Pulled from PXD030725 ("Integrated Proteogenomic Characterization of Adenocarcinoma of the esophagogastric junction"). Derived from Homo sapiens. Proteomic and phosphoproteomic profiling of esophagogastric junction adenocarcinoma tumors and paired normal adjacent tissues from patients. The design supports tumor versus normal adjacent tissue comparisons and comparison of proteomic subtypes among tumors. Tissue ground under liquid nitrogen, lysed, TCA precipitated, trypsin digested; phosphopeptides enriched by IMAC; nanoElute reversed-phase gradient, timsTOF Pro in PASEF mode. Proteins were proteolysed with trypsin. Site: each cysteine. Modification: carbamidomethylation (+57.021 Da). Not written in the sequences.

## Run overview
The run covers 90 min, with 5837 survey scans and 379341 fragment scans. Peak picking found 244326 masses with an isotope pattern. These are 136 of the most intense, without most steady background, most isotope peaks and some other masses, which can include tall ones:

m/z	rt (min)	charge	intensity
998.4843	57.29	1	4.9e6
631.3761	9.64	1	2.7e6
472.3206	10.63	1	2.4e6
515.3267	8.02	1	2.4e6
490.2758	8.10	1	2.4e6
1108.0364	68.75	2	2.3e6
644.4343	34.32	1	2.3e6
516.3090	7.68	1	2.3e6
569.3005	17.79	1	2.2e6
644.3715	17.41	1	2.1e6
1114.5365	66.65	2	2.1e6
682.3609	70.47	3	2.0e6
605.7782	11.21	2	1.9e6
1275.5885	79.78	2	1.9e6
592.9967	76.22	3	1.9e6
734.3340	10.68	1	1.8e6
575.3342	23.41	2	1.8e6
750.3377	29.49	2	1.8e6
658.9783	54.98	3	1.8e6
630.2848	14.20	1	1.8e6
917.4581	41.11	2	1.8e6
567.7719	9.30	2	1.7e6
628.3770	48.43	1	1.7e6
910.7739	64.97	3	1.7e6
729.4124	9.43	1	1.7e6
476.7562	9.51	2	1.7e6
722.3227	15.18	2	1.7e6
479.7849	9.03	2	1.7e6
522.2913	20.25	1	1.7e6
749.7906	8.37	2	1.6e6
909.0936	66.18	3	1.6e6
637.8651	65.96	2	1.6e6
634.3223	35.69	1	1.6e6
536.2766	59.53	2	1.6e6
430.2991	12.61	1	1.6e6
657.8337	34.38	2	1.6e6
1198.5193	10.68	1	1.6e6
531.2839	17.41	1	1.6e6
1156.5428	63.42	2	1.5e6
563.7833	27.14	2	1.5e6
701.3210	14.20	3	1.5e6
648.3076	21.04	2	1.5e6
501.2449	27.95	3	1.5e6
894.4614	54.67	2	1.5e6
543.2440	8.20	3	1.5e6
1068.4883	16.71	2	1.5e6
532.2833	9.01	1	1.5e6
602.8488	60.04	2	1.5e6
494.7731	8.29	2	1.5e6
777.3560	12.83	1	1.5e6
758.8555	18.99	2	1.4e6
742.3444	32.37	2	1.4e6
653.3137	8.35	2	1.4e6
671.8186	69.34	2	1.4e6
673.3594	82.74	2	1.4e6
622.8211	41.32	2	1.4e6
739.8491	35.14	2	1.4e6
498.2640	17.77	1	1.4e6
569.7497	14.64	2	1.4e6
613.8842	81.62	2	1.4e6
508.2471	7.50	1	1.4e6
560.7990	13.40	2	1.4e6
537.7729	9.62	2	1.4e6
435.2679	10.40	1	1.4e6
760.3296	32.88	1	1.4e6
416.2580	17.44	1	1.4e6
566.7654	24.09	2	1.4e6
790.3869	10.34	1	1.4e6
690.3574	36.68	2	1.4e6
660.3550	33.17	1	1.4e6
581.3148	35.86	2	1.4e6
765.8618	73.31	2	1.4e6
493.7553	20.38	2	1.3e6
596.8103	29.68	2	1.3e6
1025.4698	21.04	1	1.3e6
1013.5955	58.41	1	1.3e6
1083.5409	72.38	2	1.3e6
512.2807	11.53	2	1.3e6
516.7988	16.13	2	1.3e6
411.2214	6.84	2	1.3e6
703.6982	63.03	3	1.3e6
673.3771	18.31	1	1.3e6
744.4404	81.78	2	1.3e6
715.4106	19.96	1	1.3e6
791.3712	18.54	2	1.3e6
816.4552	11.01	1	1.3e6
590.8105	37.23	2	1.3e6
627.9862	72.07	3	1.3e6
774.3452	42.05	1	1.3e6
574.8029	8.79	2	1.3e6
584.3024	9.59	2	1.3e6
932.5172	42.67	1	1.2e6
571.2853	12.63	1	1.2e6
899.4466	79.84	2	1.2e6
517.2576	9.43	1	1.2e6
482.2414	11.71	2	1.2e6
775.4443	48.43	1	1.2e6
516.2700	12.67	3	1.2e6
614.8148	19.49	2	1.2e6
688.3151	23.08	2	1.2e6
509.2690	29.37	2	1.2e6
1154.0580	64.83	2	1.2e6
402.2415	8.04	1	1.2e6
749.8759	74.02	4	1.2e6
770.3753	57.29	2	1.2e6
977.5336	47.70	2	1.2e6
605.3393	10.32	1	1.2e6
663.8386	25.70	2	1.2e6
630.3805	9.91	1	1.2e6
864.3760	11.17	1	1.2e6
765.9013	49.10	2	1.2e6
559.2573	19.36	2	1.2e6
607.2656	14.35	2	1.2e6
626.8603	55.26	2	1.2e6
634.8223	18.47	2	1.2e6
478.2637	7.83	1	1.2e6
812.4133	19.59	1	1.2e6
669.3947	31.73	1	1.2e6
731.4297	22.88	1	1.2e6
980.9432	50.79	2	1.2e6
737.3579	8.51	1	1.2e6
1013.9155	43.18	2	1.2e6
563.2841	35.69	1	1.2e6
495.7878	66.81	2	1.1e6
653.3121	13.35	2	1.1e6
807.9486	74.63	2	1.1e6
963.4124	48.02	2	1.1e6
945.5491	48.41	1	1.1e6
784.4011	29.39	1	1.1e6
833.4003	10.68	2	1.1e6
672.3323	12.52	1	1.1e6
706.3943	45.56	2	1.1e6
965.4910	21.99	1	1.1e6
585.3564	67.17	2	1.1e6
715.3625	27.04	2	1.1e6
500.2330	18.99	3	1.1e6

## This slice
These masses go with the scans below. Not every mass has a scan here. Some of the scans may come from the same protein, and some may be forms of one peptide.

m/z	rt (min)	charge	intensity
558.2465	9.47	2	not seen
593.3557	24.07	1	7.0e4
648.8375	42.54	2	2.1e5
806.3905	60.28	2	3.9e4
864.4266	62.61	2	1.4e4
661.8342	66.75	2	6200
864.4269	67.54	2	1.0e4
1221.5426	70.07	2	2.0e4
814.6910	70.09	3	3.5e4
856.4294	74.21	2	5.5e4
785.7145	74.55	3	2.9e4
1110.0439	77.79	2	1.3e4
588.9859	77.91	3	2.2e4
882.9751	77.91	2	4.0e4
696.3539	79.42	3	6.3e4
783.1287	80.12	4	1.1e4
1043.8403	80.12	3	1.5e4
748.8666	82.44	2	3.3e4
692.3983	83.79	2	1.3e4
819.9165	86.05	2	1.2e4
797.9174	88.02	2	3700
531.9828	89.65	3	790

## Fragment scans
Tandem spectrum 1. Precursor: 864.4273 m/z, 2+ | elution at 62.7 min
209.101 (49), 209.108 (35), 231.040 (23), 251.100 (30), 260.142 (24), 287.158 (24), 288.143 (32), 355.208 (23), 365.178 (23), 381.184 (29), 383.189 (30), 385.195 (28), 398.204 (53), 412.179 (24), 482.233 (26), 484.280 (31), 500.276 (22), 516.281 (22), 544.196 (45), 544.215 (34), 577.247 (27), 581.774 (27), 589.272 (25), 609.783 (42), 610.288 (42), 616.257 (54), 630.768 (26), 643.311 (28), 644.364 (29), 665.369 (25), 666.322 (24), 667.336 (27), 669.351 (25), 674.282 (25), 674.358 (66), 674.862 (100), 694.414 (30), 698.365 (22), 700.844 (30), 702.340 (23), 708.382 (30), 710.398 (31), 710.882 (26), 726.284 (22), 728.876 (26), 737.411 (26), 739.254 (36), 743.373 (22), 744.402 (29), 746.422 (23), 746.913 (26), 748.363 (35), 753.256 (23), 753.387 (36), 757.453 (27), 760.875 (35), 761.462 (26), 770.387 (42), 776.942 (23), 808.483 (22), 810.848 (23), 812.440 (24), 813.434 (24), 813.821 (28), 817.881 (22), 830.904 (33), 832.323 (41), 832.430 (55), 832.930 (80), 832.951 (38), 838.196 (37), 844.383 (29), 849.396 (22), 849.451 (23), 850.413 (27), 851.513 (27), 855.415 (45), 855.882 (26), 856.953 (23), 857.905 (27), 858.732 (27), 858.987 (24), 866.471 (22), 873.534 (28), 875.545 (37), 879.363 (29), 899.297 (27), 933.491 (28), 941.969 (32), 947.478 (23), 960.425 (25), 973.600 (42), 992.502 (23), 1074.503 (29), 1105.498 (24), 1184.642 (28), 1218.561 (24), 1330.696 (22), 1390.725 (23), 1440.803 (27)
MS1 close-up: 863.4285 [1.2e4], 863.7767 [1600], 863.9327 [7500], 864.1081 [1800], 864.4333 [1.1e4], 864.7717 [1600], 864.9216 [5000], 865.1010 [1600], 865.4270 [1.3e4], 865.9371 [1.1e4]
First choice: AHM[Oxidation]GMFTELAILYSK
How sure: possible
Other possibilities: AHMGM[Oxidation]FTELAILYSK (possible)
The fragments leave the site open.
From: Clathrin heavy chain 1 (CLTC, Q00610) (or a close relative)
Peaks accounted for, taking the likeliest candidate: b2 = 209.10 | b5 = 544.20 | b11++ = 609.78 | b11++ iso1 = 610.29 | b12++ = 666.32 | y6 = 694.41 | p-H2O++ = 855.42 | b10 = 1105.50 | y10 = 1184.64 | b11 = 1218.56

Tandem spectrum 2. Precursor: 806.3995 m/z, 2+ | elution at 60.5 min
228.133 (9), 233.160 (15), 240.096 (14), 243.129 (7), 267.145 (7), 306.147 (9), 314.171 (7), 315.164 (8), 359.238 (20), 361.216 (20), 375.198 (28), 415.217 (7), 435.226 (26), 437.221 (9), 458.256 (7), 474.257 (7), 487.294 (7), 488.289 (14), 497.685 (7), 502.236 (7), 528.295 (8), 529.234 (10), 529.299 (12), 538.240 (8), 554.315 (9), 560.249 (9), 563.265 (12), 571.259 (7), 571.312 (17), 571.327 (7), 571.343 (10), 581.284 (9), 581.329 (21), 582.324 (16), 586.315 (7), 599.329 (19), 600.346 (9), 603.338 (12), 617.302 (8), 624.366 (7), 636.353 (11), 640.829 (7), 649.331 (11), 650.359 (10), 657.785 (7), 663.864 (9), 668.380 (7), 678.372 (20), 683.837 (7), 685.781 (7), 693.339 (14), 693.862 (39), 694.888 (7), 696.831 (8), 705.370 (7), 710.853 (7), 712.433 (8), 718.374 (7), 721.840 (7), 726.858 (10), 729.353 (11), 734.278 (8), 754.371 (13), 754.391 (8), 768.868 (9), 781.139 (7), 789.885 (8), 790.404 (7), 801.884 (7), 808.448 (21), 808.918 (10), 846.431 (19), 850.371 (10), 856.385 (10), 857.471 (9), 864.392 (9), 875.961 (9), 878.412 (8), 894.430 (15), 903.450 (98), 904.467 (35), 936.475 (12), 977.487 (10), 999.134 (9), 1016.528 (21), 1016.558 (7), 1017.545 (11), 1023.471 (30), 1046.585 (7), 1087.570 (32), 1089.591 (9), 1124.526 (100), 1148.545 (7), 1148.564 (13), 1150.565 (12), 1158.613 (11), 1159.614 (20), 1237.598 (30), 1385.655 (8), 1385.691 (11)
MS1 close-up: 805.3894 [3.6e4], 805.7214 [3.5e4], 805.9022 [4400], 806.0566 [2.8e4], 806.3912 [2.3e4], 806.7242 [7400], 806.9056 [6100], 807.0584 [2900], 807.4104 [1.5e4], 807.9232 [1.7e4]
First choice: NLFITEEDYQALR
How sure: confident
Other possibilities: none
From: Clathrin heavy chain 1 (CLTC, Q00610)
Peaks accounted for: b2 = 228.13 | y3 = 359.24 | b3 = 375.20 | y4 = 487.29 | b4 = 488.29 | b5-H2O = 571.33 | y5 = 650.36 | y11-H2O++ = 683.84 | b6 = 718.37 | y7 = 894.43 | y8 = 1023.47 | y9 = 1124.53 | y10 = 1237.60

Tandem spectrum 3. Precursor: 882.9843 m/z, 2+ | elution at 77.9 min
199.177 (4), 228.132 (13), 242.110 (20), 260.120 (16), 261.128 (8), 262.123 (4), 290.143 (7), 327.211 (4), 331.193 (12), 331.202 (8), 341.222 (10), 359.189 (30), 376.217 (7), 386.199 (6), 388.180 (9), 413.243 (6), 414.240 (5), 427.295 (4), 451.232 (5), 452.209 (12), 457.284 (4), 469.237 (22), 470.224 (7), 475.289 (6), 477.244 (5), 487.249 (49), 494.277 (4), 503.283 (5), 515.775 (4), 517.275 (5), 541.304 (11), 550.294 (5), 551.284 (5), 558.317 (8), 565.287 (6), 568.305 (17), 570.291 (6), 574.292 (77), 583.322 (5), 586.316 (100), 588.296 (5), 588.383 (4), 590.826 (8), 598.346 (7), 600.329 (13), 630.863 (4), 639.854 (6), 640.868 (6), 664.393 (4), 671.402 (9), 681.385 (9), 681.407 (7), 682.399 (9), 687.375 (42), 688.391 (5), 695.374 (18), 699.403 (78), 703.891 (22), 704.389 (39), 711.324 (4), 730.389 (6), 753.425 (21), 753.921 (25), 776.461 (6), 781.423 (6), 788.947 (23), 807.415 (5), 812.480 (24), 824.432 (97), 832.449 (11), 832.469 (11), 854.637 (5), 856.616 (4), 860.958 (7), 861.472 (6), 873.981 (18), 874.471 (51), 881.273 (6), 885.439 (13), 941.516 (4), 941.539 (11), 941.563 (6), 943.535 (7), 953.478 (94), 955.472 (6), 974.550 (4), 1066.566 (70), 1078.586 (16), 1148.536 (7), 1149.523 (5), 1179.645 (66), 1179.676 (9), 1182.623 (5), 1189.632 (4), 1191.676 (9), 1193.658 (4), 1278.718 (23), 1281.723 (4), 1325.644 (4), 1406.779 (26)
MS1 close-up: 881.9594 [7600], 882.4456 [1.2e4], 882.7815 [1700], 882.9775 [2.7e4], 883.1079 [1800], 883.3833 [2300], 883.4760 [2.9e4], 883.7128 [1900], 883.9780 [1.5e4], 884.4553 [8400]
First choice: TSAVQVLIEHIGNLDR
How sure: confident
Other possibilities: none
From: Clathrin heavy chain 1 (CLTC, Q00610)
Peaks accounted for: int VQ = 228.13 | b3-H2O = 242.11 | b3 = 260.12 | y2 = 290.14 | b4 = 359.19 | y3-NH3 = 386.20 | b5-H2O = 469.24 | b5-NH3 = 470.22 | y8++ = 477.24 | b5 = 487.25 | y4 = 517.28 | b6-H2O = 568.31 | y5 = 574.29 | b6 = 586.32 | y11-H2O++ = 630.86 | y11++ = 639.85 | a7 = 671.40 | b7-H2O = 681.39 | y6 = 687.38 | y12-NH3++ = 695.37 | b7 = 699.40 | y12++ = 703.89 | y13++ = 753.43 | y13++ iso1 = 753.92 | y14++ = 788.95 | y7-NH3 = 807.42 | b8 = 812.48 | y7 = 824.43 | y15++ = 832.47 | p-H2O++ = 873.98 | p-NH3++ = 874.47 | b9 = 941.54 | y8 = 953.48 | y9 = 1066.57 | b10 = 1078.59 | y10 = 1179.65 | b11 = 1191.68 | y11 = 1278.72 | y12 = 1406.78

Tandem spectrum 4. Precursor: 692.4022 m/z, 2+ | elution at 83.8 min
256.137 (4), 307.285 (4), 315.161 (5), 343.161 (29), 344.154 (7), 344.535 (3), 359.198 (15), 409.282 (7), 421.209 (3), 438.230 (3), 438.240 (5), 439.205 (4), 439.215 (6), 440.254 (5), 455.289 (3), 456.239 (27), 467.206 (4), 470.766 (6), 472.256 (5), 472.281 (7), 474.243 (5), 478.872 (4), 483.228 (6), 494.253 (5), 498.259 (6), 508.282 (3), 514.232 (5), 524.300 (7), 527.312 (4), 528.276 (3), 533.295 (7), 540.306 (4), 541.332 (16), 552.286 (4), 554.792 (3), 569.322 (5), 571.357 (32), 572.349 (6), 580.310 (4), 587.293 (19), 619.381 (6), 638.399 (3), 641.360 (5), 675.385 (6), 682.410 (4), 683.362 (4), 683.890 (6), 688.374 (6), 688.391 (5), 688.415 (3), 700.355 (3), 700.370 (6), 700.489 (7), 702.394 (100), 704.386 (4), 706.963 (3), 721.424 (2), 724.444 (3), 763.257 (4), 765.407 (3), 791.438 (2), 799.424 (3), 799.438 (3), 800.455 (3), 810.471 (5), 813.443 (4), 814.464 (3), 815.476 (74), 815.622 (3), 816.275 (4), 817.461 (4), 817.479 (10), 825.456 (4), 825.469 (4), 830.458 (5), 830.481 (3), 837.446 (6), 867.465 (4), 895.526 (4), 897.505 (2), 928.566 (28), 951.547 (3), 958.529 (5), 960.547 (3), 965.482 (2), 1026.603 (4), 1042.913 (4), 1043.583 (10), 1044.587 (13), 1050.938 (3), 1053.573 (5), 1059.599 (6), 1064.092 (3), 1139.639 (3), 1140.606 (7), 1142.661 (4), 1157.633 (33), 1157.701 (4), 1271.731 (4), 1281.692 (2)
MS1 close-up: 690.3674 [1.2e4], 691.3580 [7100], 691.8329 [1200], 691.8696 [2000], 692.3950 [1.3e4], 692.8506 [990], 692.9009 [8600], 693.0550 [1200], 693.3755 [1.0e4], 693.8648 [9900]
First choice: LLNDLLMVLSPR
How sure: confident
Other possibilities: none
From: Clathrin heavy chain 1 (CLTC, Q00610)
Peaks accounted for: int LND = 343.16 | y3 = 359.20 | b4-H2O = 438.23 | b4-NH3 = 439.22 | b4 = 456.24 | y4 = 472.28 | a5 = 541.33 | b5 = 569.32 | y5 = 571.36 | b6 = 682.41 | p-NH3++ = 683.89 | y6 = 702.39 | b7 = 813.44 | y7 = 815.48 | y8 = 928.57 | y9 = 1043.58 | y9 iso1 = 1044.59 | y10-H2O = 1139.64 | y10-NH3 = 1140.61 | y10 = 1157.63

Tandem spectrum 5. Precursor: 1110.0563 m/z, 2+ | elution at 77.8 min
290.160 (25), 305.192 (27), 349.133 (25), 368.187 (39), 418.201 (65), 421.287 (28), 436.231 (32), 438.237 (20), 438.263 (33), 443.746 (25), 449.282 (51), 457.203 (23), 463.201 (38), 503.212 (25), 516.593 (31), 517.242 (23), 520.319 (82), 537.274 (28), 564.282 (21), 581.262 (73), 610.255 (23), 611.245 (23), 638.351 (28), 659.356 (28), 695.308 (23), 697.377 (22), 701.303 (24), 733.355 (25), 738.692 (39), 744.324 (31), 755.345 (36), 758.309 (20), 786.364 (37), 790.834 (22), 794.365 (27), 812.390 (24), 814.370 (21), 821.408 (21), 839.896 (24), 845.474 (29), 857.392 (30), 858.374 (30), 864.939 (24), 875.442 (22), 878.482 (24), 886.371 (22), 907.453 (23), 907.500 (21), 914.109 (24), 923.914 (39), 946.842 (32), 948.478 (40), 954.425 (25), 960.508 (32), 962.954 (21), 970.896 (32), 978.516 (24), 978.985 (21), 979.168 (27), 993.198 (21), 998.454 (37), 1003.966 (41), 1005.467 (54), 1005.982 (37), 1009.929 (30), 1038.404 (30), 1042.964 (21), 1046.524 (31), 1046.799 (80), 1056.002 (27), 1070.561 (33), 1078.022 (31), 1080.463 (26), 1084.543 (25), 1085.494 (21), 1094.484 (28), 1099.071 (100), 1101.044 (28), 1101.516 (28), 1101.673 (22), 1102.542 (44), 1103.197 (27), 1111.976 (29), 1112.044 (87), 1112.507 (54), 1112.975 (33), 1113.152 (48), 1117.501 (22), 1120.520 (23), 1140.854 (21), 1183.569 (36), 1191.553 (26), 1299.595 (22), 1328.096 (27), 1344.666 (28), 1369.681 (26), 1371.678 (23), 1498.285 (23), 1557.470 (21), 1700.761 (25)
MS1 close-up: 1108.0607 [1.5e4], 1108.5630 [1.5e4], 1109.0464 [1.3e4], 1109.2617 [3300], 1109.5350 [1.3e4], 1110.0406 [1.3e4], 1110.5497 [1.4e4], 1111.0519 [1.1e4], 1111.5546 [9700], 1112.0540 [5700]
First choice: IVVHADELEELINYYQDR
How sure: likely
Other possibilities: none
From: Clathrin heavy chain 1 (CLTC, Q00610), if the peptide is right
Peaks accounted for: y3 = 418.20 | a4 = 421.29 | b4 = 449.28 | b5 = 520.32 | y4 = 581.26 | y5 = 744.32 | y6 = 858.37 | y15++ = 954.43 | y16++ = 1003.97 | y8 = 1084.54 | p-H2O++ = 1101.04

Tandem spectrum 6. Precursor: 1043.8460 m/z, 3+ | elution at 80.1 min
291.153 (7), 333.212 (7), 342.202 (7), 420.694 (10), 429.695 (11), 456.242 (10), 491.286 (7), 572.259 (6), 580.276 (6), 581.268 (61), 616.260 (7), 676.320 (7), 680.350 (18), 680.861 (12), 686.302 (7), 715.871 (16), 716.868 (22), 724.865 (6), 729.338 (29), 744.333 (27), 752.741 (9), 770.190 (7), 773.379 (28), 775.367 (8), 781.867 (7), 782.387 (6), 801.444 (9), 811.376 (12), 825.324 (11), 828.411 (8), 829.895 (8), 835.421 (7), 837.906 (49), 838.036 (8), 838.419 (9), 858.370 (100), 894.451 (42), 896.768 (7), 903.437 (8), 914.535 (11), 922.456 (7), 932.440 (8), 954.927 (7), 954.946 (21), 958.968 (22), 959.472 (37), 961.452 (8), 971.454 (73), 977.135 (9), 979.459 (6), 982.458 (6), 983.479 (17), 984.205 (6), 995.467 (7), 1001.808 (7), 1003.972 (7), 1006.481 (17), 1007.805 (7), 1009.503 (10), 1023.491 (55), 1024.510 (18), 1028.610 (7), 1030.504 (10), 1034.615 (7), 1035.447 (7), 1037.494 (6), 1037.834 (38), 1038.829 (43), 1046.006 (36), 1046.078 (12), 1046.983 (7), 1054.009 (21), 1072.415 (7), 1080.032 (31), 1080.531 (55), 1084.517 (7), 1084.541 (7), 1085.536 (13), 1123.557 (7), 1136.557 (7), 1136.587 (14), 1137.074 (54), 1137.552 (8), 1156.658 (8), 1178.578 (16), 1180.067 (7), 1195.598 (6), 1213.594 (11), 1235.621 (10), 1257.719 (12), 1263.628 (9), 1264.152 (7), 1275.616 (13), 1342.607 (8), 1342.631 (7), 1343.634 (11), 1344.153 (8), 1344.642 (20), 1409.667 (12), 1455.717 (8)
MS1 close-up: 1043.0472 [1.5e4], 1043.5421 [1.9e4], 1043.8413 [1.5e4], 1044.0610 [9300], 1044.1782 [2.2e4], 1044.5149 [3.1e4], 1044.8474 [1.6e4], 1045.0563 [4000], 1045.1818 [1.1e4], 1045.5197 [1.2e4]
First choice: LAQMCGLHIVVHADELEELINYYQDR
How sure: confident
Other possibilities: none
From: Clathrin heavy chain 1 (CLTC, Q00610)
Peaks accounted for: y6++ = 429.70 | y4 = 581.27 | b12++ = 680.35 | b13++ = 715.87 | y5 = 744.33 | b14++ = 773.38 | b15++ = 837.91 | y6 = 858.37 | b16++ = 894.45 | b17++ = 958.97 | b17++ iso1 = 959.47 | y7 = 971.45 | y16-NH3++ = 995.47 | y16++ = 1003.97 | b9-H2O = 1006.48 | b18++ = 1023.49 | b9 = 1024.51 | p-H2O+++ = 1037.83 | b19++ = 1080.03 | b19++ iso1 = 1080.53 | y8 = 1084.54 | b10 = 1123.56 | b20++ = 1136.59 | y19++ = 1178.58 | y9 = 1213.59 | y21++ = 1263.63 | y10 = 1342.63 | y22++ = 1343.63 | y11 = 1455.72

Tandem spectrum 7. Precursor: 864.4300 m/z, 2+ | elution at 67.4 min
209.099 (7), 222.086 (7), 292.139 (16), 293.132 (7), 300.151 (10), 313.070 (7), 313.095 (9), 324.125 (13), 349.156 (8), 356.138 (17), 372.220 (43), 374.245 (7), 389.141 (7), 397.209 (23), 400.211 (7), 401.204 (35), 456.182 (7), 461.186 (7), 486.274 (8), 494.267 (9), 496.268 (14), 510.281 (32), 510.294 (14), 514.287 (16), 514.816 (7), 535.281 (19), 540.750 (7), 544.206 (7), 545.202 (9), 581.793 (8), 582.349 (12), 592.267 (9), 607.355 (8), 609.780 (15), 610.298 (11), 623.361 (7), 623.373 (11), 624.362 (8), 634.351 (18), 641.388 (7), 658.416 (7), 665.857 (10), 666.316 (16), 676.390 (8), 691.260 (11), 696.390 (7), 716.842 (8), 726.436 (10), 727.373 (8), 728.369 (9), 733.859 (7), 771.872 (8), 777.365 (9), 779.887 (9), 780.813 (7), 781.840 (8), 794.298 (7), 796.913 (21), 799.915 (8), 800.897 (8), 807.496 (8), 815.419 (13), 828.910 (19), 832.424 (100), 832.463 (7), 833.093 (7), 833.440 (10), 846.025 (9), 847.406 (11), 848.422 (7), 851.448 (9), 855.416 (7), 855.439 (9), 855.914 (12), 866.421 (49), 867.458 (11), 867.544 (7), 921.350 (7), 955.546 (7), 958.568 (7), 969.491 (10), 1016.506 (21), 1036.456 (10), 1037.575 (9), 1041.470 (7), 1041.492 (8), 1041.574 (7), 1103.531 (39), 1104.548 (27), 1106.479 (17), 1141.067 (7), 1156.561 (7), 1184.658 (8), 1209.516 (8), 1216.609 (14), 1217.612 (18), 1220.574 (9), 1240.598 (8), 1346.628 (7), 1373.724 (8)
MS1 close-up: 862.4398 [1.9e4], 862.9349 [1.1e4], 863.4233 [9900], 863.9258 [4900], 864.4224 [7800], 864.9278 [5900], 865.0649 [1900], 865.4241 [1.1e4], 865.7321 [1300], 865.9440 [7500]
First choice: AHM[Oxidation]GMFTELAILYSK
How sure: confident
Other possibilities: none
From: Clathrin heavy chain 1 (CLTC, Q00610) (or a close relative)
Peaks accounted for: b3-CH4SO = 292.14 | b3 = 356.14 | y3 = 397.21 | b8++ = 461.19 | y4 = 510.29 | b5 = 544.21 | b11++ = 609.78 | y5 = 623.37 | b12++ = 666.32 | y6-H2O = 676.39 | b6 = 691.26 | y14-CH4SO++ = 796.91 | y7 = 807.50 | y14++ = 828.91 | p-CH4SO++ = 832.42 | p-H2O++ = 855.42 | p-NH3++ = 855.91 | b8 = 921.35 | y9 = 1037.58 | y10 = 1184.66

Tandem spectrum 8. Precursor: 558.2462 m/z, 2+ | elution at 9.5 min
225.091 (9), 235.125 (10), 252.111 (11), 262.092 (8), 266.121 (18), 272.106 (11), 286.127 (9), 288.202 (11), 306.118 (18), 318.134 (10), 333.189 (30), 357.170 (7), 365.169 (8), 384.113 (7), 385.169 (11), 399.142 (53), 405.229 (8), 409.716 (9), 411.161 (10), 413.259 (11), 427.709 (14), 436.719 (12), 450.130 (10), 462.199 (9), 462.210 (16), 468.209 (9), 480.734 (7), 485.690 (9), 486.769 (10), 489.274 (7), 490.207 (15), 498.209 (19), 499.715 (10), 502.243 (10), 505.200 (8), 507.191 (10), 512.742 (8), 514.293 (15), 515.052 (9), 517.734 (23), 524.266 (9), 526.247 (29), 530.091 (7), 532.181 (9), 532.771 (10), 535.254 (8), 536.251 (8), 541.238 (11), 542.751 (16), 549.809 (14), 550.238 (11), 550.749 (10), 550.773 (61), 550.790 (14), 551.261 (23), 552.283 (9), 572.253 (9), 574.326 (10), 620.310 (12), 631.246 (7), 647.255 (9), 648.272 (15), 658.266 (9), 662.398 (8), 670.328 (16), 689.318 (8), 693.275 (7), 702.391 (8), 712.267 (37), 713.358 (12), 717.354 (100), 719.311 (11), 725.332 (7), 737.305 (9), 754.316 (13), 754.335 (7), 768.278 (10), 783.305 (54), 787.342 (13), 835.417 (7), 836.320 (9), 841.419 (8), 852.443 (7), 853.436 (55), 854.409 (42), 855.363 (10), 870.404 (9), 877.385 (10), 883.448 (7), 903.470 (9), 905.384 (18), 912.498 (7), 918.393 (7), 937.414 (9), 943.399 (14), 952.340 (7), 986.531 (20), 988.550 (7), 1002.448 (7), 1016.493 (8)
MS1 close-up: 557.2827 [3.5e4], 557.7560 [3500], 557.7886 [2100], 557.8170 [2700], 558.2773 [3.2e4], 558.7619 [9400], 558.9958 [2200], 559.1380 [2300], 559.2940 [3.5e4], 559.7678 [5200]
First choice: M[Oxidation]NHPTDAWK
How sure: confident
Other possibilities: none
From: Clathrin heavy chain 1 (CLTC, Q00610)
Peaks accounted for: y2 = 333.19 | int PTDA = 385.17 | b3 = 399.14 | y7++ = 427.71 | p-CH4SO++ = 526.25 | b6-CH4SO = 648.27 | b6 = 712.27 | y6 = 717.35 | b7-CH4SO = 719.31 | b7 = 783.31 | y7 = 854.41 | b8-CH4SO = 905.38

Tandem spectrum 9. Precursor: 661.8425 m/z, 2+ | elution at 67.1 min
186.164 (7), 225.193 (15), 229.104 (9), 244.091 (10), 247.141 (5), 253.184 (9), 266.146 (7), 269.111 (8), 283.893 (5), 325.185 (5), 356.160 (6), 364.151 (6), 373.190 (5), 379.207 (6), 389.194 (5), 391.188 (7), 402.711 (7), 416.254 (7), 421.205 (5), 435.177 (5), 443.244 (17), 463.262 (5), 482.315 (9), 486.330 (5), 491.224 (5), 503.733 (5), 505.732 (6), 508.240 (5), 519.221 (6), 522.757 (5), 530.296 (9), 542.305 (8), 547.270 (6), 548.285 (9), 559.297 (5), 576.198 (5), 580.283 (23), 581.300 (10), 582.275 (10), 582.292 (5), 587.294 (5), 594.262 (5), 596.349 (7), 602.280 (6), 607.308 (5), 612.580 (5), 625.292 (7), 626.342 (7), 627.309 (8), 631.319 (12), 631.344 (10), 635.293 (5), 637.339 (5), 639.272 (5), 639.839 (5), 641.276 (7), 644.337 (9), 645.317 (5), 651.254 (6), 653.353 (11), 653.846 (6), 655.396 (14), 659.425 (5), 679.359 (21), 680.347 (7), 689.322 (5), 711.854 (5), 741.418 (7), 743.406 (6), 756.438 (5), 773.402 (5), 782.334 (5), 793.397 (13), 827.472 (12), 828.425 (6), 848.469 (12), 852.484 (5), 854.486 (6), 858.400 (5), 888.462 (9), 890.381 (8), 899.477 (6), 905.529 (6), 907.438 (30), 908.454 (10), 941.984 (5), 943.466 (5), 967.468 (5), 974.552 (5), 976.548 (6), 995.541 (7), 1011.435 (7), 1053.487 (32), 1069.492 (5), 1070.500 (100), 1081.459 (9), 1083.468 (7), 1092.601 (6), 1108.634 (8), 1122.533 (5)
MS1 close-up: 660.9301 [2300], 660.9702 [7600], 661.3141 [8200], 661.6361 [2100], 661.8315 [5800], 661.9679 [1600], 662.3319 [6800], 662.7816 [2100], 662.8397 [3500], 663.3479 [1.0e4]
First choice: [Delta:H(2)C(2)]-LLYNNVSNFGR
How sure: probable
Other possibilities: none
From: Clathrin heavy chain 1 (CLTC, Q00610)
Peaks accounted for: a2 = 225.19 | y3 = 379.21 | b3 = 416.25 | int YNNV = 491.22 | b4 = 530.30 | y5 = 580.28 | b5-NH3 = 627.31 | b5 = 644.34 | b6 = 743.41 | y7 = 793.40 | y8 = 907.44 | y9 = 1070.50

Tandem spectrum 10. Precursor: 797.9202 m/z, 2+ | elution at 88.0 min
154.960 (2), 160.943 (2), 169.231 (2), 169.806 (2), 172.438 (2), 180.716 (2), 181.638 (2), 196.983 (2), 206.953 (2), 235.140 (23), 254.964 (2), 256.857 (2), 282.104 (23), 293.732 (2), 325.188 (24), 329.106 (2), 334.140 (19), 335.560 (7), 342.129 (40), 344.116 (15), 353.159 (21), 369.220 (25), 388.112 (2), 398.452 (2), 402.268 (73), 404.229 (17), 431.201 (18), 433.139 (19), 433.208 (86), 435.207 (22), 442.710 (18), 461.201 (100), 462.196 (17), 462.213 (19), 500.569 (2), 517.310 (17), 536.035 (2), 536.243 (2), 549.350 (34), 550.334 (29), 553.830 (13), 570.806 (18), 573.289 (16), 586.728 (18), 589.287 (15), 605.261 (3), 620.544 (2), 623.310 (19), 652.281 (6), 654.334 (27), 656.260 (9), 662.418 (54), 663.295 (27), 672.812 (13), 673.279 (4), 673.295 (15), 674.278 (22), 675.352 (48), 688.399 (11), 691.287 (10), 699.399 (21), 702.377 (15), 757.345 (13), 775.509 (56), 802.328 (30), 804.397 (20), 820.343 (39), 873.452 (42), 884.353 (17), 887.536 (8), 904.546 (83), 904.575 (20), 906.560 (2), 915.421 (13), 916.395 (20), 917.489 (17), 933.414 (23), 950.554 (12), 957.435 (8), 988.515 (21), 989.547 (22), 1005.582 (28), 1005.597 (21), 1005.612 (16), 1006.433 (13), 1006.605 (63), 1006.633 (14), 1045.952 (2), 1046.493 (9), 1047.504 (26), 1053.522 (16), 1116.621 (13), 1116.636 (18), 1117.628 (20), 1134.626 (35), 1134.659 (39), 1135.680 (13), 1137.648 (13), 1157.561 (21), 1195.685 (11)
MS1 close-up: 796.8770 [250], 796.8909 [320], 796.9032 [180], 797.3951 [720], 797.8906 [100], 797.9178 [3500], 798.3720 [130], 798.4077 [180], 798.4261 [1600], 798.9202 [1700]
First choice: [Glu->pyro-Glu]-ESYVETELIFALAK
How sure: likely
Other possibilities: none
From: Clathrin heavy chain 1 (CLTC, Q00610), if the peptide is right
Peaks accounted for: a3 = 334.14 | b3-H2O = 344.12 | y4 = 402.27 | a4 = 433.21 | b4 = 461.20 | y5 = 549.35 | y6 = 662.42 | a6 = 663.30 | b6-H2O = 673.28 | b6 = 691.29 | y7 = 775.51 | b7-H2O = 802.33 | b7 = 820.34 | y8-NH3 = 887.54 | y8 = 904.55 | b8-H2O = 915.42 | b8 = 933.41 | y9 = 1005.60 | b9 = 1046.49 | y10-H2O = 1116.64 | y10-NH3 = 1117.63 | y10 = 1134.63

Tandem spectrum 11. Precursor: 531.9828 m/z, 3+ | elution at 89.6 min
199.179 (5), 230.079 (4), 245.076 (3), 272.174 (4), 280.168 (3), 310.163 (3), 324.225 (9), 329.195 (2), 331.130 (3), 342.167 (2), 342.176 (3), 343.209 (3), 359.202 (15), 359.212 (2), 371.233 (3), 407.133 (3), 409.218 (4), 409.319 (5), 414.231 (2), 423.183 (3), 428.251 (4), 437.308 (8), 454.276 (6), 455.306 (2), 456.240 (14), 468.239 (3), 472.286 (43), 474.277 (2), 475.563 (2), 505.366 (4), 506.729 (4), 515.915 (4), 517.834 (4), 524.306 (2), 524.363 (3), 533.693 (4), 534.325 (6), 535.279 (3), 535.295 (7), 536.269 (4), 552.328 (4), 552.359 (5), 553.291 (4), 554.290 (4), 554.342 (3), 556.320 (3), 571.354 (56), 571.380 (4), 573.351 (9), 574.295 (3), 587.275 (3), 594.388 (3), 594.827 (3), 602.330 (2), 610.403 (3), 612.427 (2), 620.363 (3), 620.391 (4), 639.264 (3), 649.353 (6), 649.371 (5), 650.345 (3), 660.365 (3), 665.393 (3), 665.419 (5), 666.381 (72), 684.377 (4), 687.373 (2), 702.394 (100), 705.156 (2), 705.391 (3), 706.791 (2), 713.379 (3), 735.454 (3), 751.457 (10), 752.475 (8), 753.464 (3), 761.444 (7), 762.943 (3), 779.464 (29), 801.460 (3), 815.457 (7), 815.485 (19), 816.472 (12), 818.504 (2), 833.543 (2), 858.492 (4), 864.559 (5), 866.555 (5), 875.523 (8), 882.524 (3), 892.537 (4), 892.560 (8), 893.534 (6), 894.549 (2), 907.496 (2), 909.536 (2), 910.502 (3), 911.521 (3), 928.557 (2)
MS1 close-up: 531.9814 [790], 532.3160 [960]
Compared with scan 4, this peptide measures about 210.14 Da heavier. The peaks in common include scan 4's y3, y4, y5, y6, y7 and y8. Moved by the same mass: that scan's b4 to 666.38 (b6 here), b5 to 779.46 (b7 here), b6 to 892.56 (b8 here).
First choice: PLLLNDLLMVLSPR
How sure: confident
Other possibilities: none
From: Clathrin heavy chain 1 (CLTC, Q00610)
Peaks accounted for: y2 = 272.17 | b3 = 324.23 | y3-NH3 = 342.18 | y3 = 359.20 | a4 = 409.32 | b4 = 437.31 | y4-H2O = 454.28 | y4 = 472.29 | b5-NH3 = 534.33 | y5 = 571.35 | b6-NH3 = 649.35 | b6 = 666.38 | y6-H2O = 684.38 | y6 = 702.39 | b7-H2O = 761.44 | b7 = 779.46 | y7 = 815.49 | b8-NH3 = 875.52 | b8 = 892.56 | y8-NH3 = 911.52 | y8 = 928.56

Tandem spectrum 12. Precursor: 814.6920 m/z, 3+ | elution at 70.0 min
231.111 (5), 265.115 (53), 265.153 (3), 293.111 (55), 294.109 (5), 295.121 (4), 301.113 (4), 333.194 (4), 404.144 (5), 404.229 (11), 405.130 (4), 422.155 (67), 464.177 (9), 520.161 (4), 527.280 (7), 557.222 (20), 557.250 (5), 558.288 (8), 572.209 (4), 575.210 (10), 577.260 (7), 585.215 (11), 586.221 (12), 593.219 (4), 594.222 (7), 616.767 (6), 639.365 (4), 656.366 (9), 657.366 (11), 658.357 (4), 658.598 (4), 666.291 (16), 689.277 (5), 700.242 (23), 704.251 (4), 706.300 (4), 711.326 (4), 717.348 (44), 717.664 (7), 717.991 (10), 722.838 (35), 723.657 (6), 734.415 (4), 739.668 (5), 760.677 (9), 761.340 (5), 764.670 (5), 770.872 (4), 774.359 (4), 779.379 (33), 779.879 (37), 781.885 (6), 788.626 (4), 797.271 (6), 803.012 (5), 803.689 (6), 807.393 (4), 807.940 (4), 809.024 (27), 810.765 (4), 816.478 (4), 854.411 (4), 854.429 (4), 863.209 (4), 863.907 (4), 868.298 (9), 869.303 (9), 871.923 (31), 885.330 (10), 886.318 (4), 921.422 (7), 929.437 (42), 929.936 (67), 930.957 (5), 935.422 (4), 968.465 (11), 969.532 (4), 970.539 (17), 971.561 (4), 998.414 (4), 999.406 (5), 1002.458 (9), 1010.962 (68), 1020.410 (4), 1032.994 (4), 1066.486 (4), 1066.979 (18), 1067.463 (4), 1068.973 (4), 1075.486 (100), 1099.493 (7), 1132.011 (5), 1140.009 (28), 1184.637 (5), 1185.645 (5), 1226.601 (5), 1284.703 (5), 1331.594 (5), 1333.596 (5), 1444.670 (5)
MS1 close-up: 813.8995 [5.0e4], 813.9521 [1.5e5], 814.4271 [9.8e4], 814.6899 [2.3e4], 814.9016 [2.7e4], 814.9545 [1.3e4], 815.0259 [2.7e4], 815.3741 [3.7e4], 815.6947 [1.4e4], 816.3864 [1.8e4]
Against scan 8, the neutral mass is about 1326.58 Da heavier. Recurring here: that scan's y2, y6 and y7.
First choice: YEEYDNAIITMMNHPTDAWK
How sure: confident
Other possibilities: none
From: Clathrin heavy chain 1 (CLTC, Q00610)
Peaks accounted for: a2 = 265.12 | b2 = 293.11 | int DNA = 301.11 | y2 = 333.19 | b3-H2O = 404.14 | y3 = 404.23 | b3 = 422.16 | int YDNA = 464.18 | a4 = 557.22 | b4 = 585.22 | y11++ = 666.29 | b5 = 700.24 | y6 = 717.35 | y12++ = 722.84 | y13-NH3++ = 770.87 | y13++ = 779.38 | y13++ iso1 = 779.88 | b6-NH3 = 797.27 | p-NH3+++ = 809.02 | y7 = 854.41 | b7-NH3 = 868.30 | b7-NH3 iso1 = 869.30 | y15++ = 871.92 | b7 = 885.33 | y16++ = 929.44 | y16++ iso1 = 929.94 | y8 = 968.47 | b8 = 998.41 | y17-NH3++ = 1002.46 | y17++ = 1010.96 | y18-H2O++ = 1066.49 | y18-NH3++ = 1066.98 | y18++ = 1075.49 | y9 = 1099.49 | y19++ = 1140.01 | y11 = 1331.59 | y12 = 1444.67

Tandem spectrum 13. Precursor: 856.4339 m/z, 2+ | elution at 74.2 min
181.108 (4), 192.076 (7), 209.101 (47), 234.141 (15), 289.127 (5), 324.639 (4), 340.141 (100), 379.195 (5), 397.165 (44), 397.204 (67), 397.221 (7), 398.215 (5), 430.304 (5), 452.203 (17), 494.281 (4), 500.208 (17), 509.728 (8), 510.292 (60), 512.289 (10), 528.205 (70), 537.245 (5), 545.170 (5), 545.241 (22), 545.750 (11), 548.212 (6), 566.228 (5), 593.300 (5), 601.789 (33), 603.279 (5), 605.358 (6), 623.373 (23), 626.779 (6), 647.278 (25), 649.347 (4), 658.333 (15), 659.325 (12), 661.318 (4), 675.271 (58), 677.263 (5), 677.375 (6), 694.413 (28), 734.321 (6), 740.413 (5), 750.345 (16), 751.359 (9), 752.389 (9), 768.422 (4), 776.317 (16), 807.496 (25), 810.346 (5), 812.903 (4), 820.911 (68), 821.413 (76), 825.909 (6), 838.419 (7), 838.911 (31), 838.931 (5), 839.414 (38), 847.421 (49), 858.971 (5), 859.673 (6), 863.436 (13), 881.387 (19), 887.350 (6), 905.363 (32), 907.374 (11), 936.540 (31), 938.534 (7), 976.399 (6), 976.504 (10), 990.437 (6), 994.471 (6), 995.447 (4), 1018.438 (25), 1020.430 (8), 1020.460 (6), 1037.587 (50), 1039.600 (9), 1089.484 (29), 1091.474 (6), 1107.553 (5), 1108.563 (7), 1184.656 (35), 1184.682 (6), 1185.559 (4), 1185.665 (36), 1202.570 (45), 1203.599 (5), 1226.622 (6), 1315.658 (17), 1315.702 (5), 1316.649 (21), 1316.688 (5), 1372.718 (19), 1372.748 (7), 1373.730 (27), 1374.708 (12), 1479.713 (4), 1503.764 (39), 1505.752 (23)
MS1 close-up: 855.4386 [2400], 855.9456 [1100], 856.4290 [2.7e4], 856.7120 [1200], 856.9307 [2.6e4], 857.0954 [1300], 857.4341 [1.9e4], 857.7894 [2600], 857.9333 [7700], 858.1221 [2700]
Relative to scan 7, the neutral mass is about 15.99 Da lighter. The peaks in common include that scan's y3, y4, y5, y7, y9 and y10. Shifted by that mass, divided by the ion's charge: scan 7's b3 to 340.14, b5 to 528.21, b6 to 675.27, b8 to 905.36, b11++ to 601.79.
First choice: AHMGMFTELAILYSK
How sure: confident
Other possibilities: none
From: Clathrin heavy chain 1 (CLTC, Q00610) (or a close relative)
Peaks accounted for: a2 = 181.11 | b2 = 209.10 | b3 = 340.14 | y3-H2O = 379.20 | b4 = 397.17 | y3 = 397.20 | a5 = 500.21 | b9++ = 509.73 | y4 = 510.29 | b5 = 528.21 | b10++ = 545.24 | b11++ = 601.79 | y5 = 623.37 | a6 = 647.28 | y11-H2O++ = 649.35 | b12++ = 658.33 | b6 = 675.27 | y6 = 694.41 | y13++ = 752.39 | b7 = 776.32 | y7 = 807.50 | y14++ = 820.91 | y14++ iso1 = 821.41 | p-H2O++ = 847.42 | b8-H2O = 887.35 | b8 = 905.36 | y8 = 936.54 | b9 = 1018.44 | y9 = 1037.59 | b10 = 1089.48 | y10 = 1184.66 | y10 iso1 = 1185.67 | b11 = 1202.57 | b12 = 1315.66 | y11 = 1315.70 | y12 = 1372.72 | y12 iso1 = 1373.73 | y13 = 1503.76

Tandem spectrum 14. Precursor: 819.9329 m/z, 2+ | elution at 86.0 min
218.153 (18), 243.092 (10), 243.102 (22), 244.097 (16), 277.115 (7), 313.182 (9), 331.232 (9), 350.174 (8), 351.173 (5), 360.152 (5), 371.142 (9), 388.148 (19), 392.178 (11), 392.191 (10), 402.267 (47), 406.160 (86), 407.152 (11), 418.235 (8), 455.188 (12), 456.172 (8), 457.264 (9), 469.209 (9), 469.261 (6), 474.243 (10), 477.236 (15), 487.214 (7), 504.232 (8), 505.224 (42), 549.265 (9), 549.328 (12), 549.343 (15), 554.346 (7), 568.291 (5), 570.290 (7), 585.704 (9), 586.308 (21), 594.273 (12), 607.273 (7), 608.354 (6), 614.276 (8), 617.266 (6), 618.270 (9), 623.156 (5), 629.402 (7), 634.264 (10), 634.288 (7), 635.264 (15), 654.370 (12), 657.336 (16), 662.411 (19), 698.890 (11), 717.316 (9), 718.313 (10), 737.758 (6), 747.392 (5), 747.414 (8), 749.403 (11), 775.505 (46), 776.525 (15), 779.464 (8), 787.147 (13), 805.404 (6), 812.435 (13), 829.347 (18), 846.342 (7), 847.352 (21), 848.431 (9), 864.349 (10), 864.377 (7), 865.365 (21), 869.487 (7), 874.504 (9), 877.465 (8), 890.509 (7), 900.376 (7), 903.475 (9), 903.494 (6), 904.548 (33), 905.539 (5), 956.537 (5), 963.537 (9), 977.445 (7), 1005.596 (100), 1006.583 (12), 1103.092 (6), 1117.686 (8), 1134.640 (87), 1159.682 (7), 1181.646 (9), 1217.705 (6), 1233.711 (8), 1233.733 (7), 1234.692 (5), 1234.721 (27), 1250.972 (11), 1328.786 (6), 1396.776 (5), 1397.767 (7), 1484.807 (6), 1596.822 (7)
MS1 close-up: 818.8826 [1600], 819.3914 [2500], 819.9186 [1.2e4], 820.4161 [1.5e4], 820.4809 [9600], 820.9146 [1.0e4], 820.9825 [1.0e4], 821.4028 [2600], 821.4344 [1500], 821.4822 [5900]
First choice: [Delta:H(2)C(2)]-ESYVETELIFALAK
How sure: probable
Other possibilities: none
From: Clathrin heavy chain 1 (CLTC, Q00610)
Peaks accounted for: y2 = 218.15 | b2 = 243.10 | y3 = 331.23 | b3-H2O = 388.15 | int YVE = 392.18 | y4 = 402.27 | b3 = 406.16 | int TELI = 457.26 | a4 = 477.24 | b4-H2O = 487.21 | b4 = 505.22 | y5 = 549.34 | y11-H2O++ = 608.35 | b5 = 634.26 | y6 = 662.41 | y12++ = 698.89 | b6-H2O = 717.32 | y7 = 775.51 | b7-H2O = 846.34 | b7 = 864.35 | y8 = 904.55 | b8 = 977.45 | y9 = 1005.60 | y10 = 1134.64 | y11 = 1233.71 | y12 = 1396.78

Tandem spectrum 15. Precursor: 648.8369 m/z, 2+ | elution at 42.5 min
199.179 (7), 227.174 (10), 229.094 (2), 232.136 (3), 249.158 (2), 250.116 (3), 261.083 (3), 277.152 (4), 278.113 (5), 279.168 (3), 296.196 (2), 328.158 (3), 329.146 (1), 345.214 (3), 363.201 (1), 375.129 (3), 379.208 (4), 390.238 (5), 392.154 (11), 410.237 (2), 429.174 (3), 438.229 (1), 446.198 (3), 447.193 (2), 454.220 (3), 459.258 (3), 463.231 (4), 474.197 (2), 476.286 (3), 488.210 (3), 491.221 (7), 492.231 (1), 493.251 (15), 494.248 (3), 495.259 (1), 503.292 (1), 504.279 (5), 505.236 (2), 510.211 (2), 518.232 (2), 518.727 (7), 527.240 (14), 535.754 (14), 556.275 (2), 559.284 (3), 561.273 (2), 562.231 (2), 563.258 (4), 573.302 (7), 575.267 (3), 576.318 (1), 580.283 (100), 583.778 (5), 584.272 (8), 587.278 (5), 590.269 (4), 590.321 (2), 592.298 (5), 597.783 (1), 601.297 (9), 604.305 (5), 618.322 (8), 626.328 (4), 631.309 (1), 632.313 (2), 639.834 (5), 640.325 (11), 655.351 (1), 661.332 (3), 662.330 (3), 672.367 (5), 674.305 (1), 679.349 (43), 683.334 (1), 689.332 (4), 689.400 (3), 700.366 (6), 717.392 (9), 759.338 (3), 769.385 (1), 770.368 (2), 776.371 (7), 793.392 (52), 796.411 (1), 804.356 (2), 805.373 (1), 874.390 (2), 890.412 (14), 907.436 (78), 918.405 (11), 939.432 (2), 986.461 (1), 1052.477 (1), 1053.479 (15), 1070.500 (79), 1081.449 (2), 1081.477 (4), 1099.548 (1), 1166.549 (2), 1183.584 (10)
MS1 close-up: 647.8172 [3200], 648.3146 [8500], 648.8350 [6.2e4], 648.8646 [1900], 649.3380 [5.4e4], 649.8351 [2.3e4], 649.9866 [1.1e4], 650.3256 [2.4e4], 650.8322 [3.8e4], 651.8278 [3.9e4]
Relative to scan 9, this peptide measures about 26.01 Da lighter. Shared peaks include that scan's y3, y5, y7, y8 and y9. Moved by the same mass: scan 9's b3 to 390.24, b4 to 504.28, b5 to 618.32, b6 to 717.39.
First choice: LLYNNVSNFGR
How sure: confident
Other possibilities: none
From: Clathrin heavy chain 1 (CLTC, Q00610)
Peaks accounted for: a2 = 199.18 | b2 = 227.17 | int NN = 229.09 | int LY-CO = 249.16 | int YN-CO = 250.12 | int LY = 277.15 | int YN = 278.11 | int NNV = 328.16 | y3 = 379.21 | b3 = 390.24 | int YNN = 392.15 | y8++ = 454.22 | a4 = 476.29 | int YNNV = 491.22 | y4 = 493.25 | b4 = 504.28 | int LYNN = 505.24 | y9-NH3++ = 527.24 | y9++ = 535.75 | y5-NH3 = 563.26 | y5 = 580.28 | y10-NH3++ = 583.78 | y10++ = 592.30 | b5-NH3 = 601.30 | b5 = 618.32 | p-H2O++ = 639.83 | p-NH3++ = 640.33 | y6-NH3 = 662.33 | y6 = 679.35 | a6 = 689.40 | b6-NH3 = 700.37 | b6 = 717.39 | y7-NH3 = 776.37 | y7 = 793.39 | y8-NH3 = 890.41 | y8 = 907.44 | y9-NH3 = 1053.48 | y9 = 1070.50 | y10-NH3 = 1166.55 | y10 = 1183.58

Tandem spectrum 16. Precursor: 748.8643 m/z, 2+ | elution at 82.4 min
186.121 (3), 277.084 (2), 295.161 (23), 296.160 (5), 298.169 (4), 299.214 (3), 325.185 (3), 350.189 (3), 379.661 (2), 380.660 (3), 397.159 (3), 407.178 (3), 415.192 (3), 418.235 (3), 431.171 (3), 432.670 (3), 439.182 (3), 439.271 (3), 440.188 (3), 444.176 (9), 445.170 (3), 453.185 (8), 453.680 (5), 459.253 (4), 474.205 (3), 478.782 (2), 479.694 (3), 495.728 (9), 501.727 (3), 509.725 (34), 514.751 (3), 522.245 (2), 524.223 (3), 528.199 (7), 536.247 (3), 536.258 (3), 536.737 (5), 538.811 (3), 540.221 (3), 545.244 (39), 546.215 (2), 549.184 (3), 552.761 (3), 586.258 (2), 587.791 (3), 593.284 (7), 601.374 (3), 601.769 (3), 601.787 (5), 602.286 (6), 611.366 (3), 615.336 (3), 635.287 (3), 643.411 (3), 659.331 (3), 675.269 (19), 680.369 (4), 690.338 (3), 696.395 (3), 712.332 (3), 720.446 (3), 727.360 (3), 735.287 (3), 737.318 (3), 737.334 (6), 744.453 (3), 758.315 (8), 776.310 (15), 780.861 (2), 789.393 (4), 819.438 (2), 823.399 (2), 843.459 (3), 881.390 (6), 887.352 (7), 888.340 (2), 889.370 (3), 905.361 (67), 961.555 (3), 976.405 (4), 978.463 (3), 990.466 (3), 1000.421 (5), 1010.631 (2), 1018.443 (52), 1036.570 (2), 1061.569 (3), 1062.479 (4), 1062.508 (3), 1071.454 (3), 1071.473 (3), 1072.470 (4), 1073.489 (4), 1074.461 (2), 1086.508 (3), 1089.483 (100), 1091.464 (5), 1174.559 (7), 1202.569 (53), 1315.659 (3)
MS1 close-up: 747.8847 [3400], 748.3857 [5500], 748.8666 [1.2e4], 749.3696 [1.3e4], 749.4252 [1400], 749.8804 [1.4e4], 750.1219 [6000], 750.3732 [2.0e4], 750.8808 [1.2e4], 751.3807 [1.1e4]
Compared with scan 13, the neutral mass is about 215.14 Da lighter. Recurring here: scan 13's b8, b9, b9++, b10, b10++, b11, b11++ and b12. Moved by the same mass: that scan's y4 to 295.16 (y2 here).
First choice: AHMGMFTELAILY
How sure: confident
Other possibilities: none
From: Clathrin heavy chain 1 (CLTC, Q00610) (or a close relative)
Peaks accounted for: y2 = 295.16 | b7-H2O++ = 379.66 | b4 = 397.16 | b8-H2O++ = 444.18 | b8++ = 453.19 | b9++ = 509.73 | b5 = 528.20 | b10-H2O++ = 536.25 | b10++ = 545.24 | b11++ = 601.79 | b11++ iso1 = 602.29 | b6 = 675.27 | b7-H2O = 758.32 | b7 = 776.31 | b8-H2O = 887.35 | b8 = 905.36 | b9-H2O = 1000.42 | b9 = 1018.44 | b10-H2O = 1071.47 | b10 = 1089.48 | b11 = 1202.57 | b12 = 1315.66

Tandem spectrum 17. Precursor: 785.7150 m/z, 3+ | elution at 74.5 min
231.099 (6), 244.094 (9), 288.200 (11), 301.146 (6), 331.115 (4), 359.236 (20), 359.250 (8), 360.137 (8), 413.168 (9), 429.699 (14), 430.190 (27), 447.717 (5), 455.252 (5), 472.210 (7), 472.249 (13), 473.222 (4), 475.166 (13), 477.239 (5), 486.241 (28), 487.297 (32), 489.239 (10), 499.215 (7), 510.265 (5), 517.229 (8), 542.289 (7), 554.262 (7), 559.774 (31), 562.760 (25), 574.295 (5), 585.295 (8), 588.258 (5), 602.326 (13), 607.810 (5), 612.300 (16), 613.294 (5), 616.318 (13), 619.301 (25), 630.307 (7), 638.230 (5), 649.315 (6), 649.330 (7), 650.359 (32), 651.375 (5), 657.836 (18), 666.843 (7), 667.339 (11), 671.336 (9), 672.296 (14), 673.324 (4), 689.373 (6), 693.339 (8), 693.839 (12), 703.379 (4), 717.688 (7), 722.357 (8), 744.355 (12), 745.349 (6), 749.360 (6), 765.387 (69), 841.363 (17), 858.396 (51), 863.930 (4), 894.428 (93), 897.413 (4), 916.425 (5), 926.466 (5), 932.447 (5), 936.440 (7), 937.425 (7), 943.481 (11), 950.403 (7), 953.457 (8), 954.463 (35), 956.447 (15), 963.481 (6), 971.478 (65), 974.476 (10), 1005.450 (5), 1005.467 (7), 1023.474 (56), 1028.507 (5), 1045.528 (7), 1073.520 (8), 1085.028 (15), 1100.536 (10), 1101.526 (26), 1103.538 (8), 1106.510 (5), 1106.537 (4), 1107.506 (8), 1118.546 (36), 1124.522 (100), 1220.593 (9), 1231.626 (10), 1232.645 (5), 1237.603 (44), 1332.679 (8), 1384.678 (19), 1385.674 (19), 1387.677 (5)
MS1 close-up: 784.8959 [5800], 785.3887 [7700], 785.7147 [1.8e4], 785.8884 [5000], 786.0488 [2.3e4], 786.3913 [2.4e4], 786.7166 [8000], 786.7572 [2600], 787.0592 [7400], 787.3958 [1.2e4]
Compared with scan 2, the neutral mass is about 743.34 Da heavier. Recurring here: that scan's y3, y4, y5, y7, y8, y9 and y10. Moved by the same mass: that scan's b2 to 971.48 (b9 here), b3 to 1118.55 (b10 here), b4 to 1231.63 (b11 here).
First choice: SVNESLNNLFITEEDYQALR
How sure: confident
Other possibilities: none
From: Clathrin heavy chain 1 (CLTC, Q00610)
Peaks accounted for: int TE = 231.10 | int NE = 244.09 | y2 = 288.20 | b3 = 301.15 | y3 = 359.24 | int TEE = 360.14 | b4-NH3 = 413.17 | b4 = 430.19 | y7++ = 447.72 | int ITEE = 473.22 | int TEED = 475.17 | y4 = 487.30 | b5-H2O = 499.22 | b5 = 517.23 | y9-NH3++ = 554.26 | y9++ = 562.76 | b6-H2O = 612.30 | b6-NH3 = 613.29 | y10++ = 619.30 | b6 = 630.31 | y5 = 650.36 | b7 = 744.36 | y6 = 765.39 | b8-NH3 = 841.36 | b8 = 858.40 | y7 = 894.43 | a9 = 943.48 | b9-H2O = 953.46 | b9-NH3 = 954.46 | y16++ = 963.48 | b9 = 971.48 | y8-H2O = 1005.47 | y8 = 1023.47 | y18++ = 1085.03 | b10-H2O = 1100.54 | b10-NH3 = 1101.53 | y9-H2O = 1106.51 | y9-NH3 = 1107.51 | b10 = 1118.55 | y9 = 1124.52 | y10-NH3 = 1220.59 | b11 = 1231.63 | y10 = 1237.60 | b12 = 1332.68 | y11 = 1384.68 | y11 iso1 = 1385.67

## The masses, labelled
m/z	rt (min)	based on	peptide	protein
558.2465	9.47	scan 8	M[Oxidation]NHPTDAWK	CLTC
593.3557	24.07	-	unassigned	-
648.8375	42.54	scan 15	LLYNNVSNFGR	CLTC
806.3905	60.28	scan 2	NLFITEEDYQALR	CLTC
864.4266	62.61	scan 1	AHM[Oxidation]GMFTELAILYSK (site uncertain)	CLTC (or a close relative)
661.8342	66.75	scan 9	[Delta:H(2)C(2)]-LLYNNVSNFGR	CLTC
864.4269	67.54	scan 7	AHM[Oxidation]GMFTELAILYSK	CLTC (or a close relative)
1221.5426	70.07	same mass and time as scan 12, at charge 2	YEEYDNAIITMMNHPTDAWK	CLTC
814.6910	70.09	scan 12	YEEYDNAIITMMNHPTDAWK	CLTC
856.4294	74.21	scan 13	AHMGMFTELAILYSK	CLTC (or a close relative)
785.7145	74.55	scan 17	SVNESLNNLFITEEDYQALR	CLTC
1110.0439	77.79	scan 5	IVVHADELEELINYYQDR (uncertain)	CLTC, if the peptide is right
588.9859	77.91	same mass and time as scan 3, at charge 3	TSAVQVLIEHIGNLDR	CLTC
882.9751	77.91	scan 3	TSAVQVLIEHIGNLDR	CLTC
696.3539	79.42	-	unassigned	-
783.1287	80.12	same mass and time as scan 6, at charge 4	LAQMCGLHIVVHADELEELINYYQDR	CLTC
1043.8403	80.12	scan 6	LAQMCGLHIVVHADELEELINYYQDR	CLTC
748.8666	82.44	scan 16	AHMGMFTELAILY	CLTC (or a close relative)
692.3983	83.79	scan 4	LLNDLLMVLSPR	CLTC
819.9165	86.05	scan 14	[Delta:H(2)C(2)]-ESYVETELIFALAK	CLTC
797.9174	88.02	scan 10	[Glu->pyro-Glu]-ESYVETELIFALAK (uncertain)	CLTC, if the peptide is right
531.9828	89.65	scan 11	PLLLNDLLMVLSPR	CLTC

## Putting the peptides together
- Scans 1, 2, 3, 4, 6, 7, 8, 9, 11, 12, 13, 14, 15, 16 and 17: 12 peptides of Clathrin heavy chain 1 (CLTC, Q00610). These scans cover residues 1079-1094, 1166-1179, 1216-1226, 1268-1293, 1312-1326, 1368-1387, 1416-1429 and 1462-1481 of its 1675 residues. 2 of the peptides could also come from a close relative. Scans 5 and 10 may belong here too.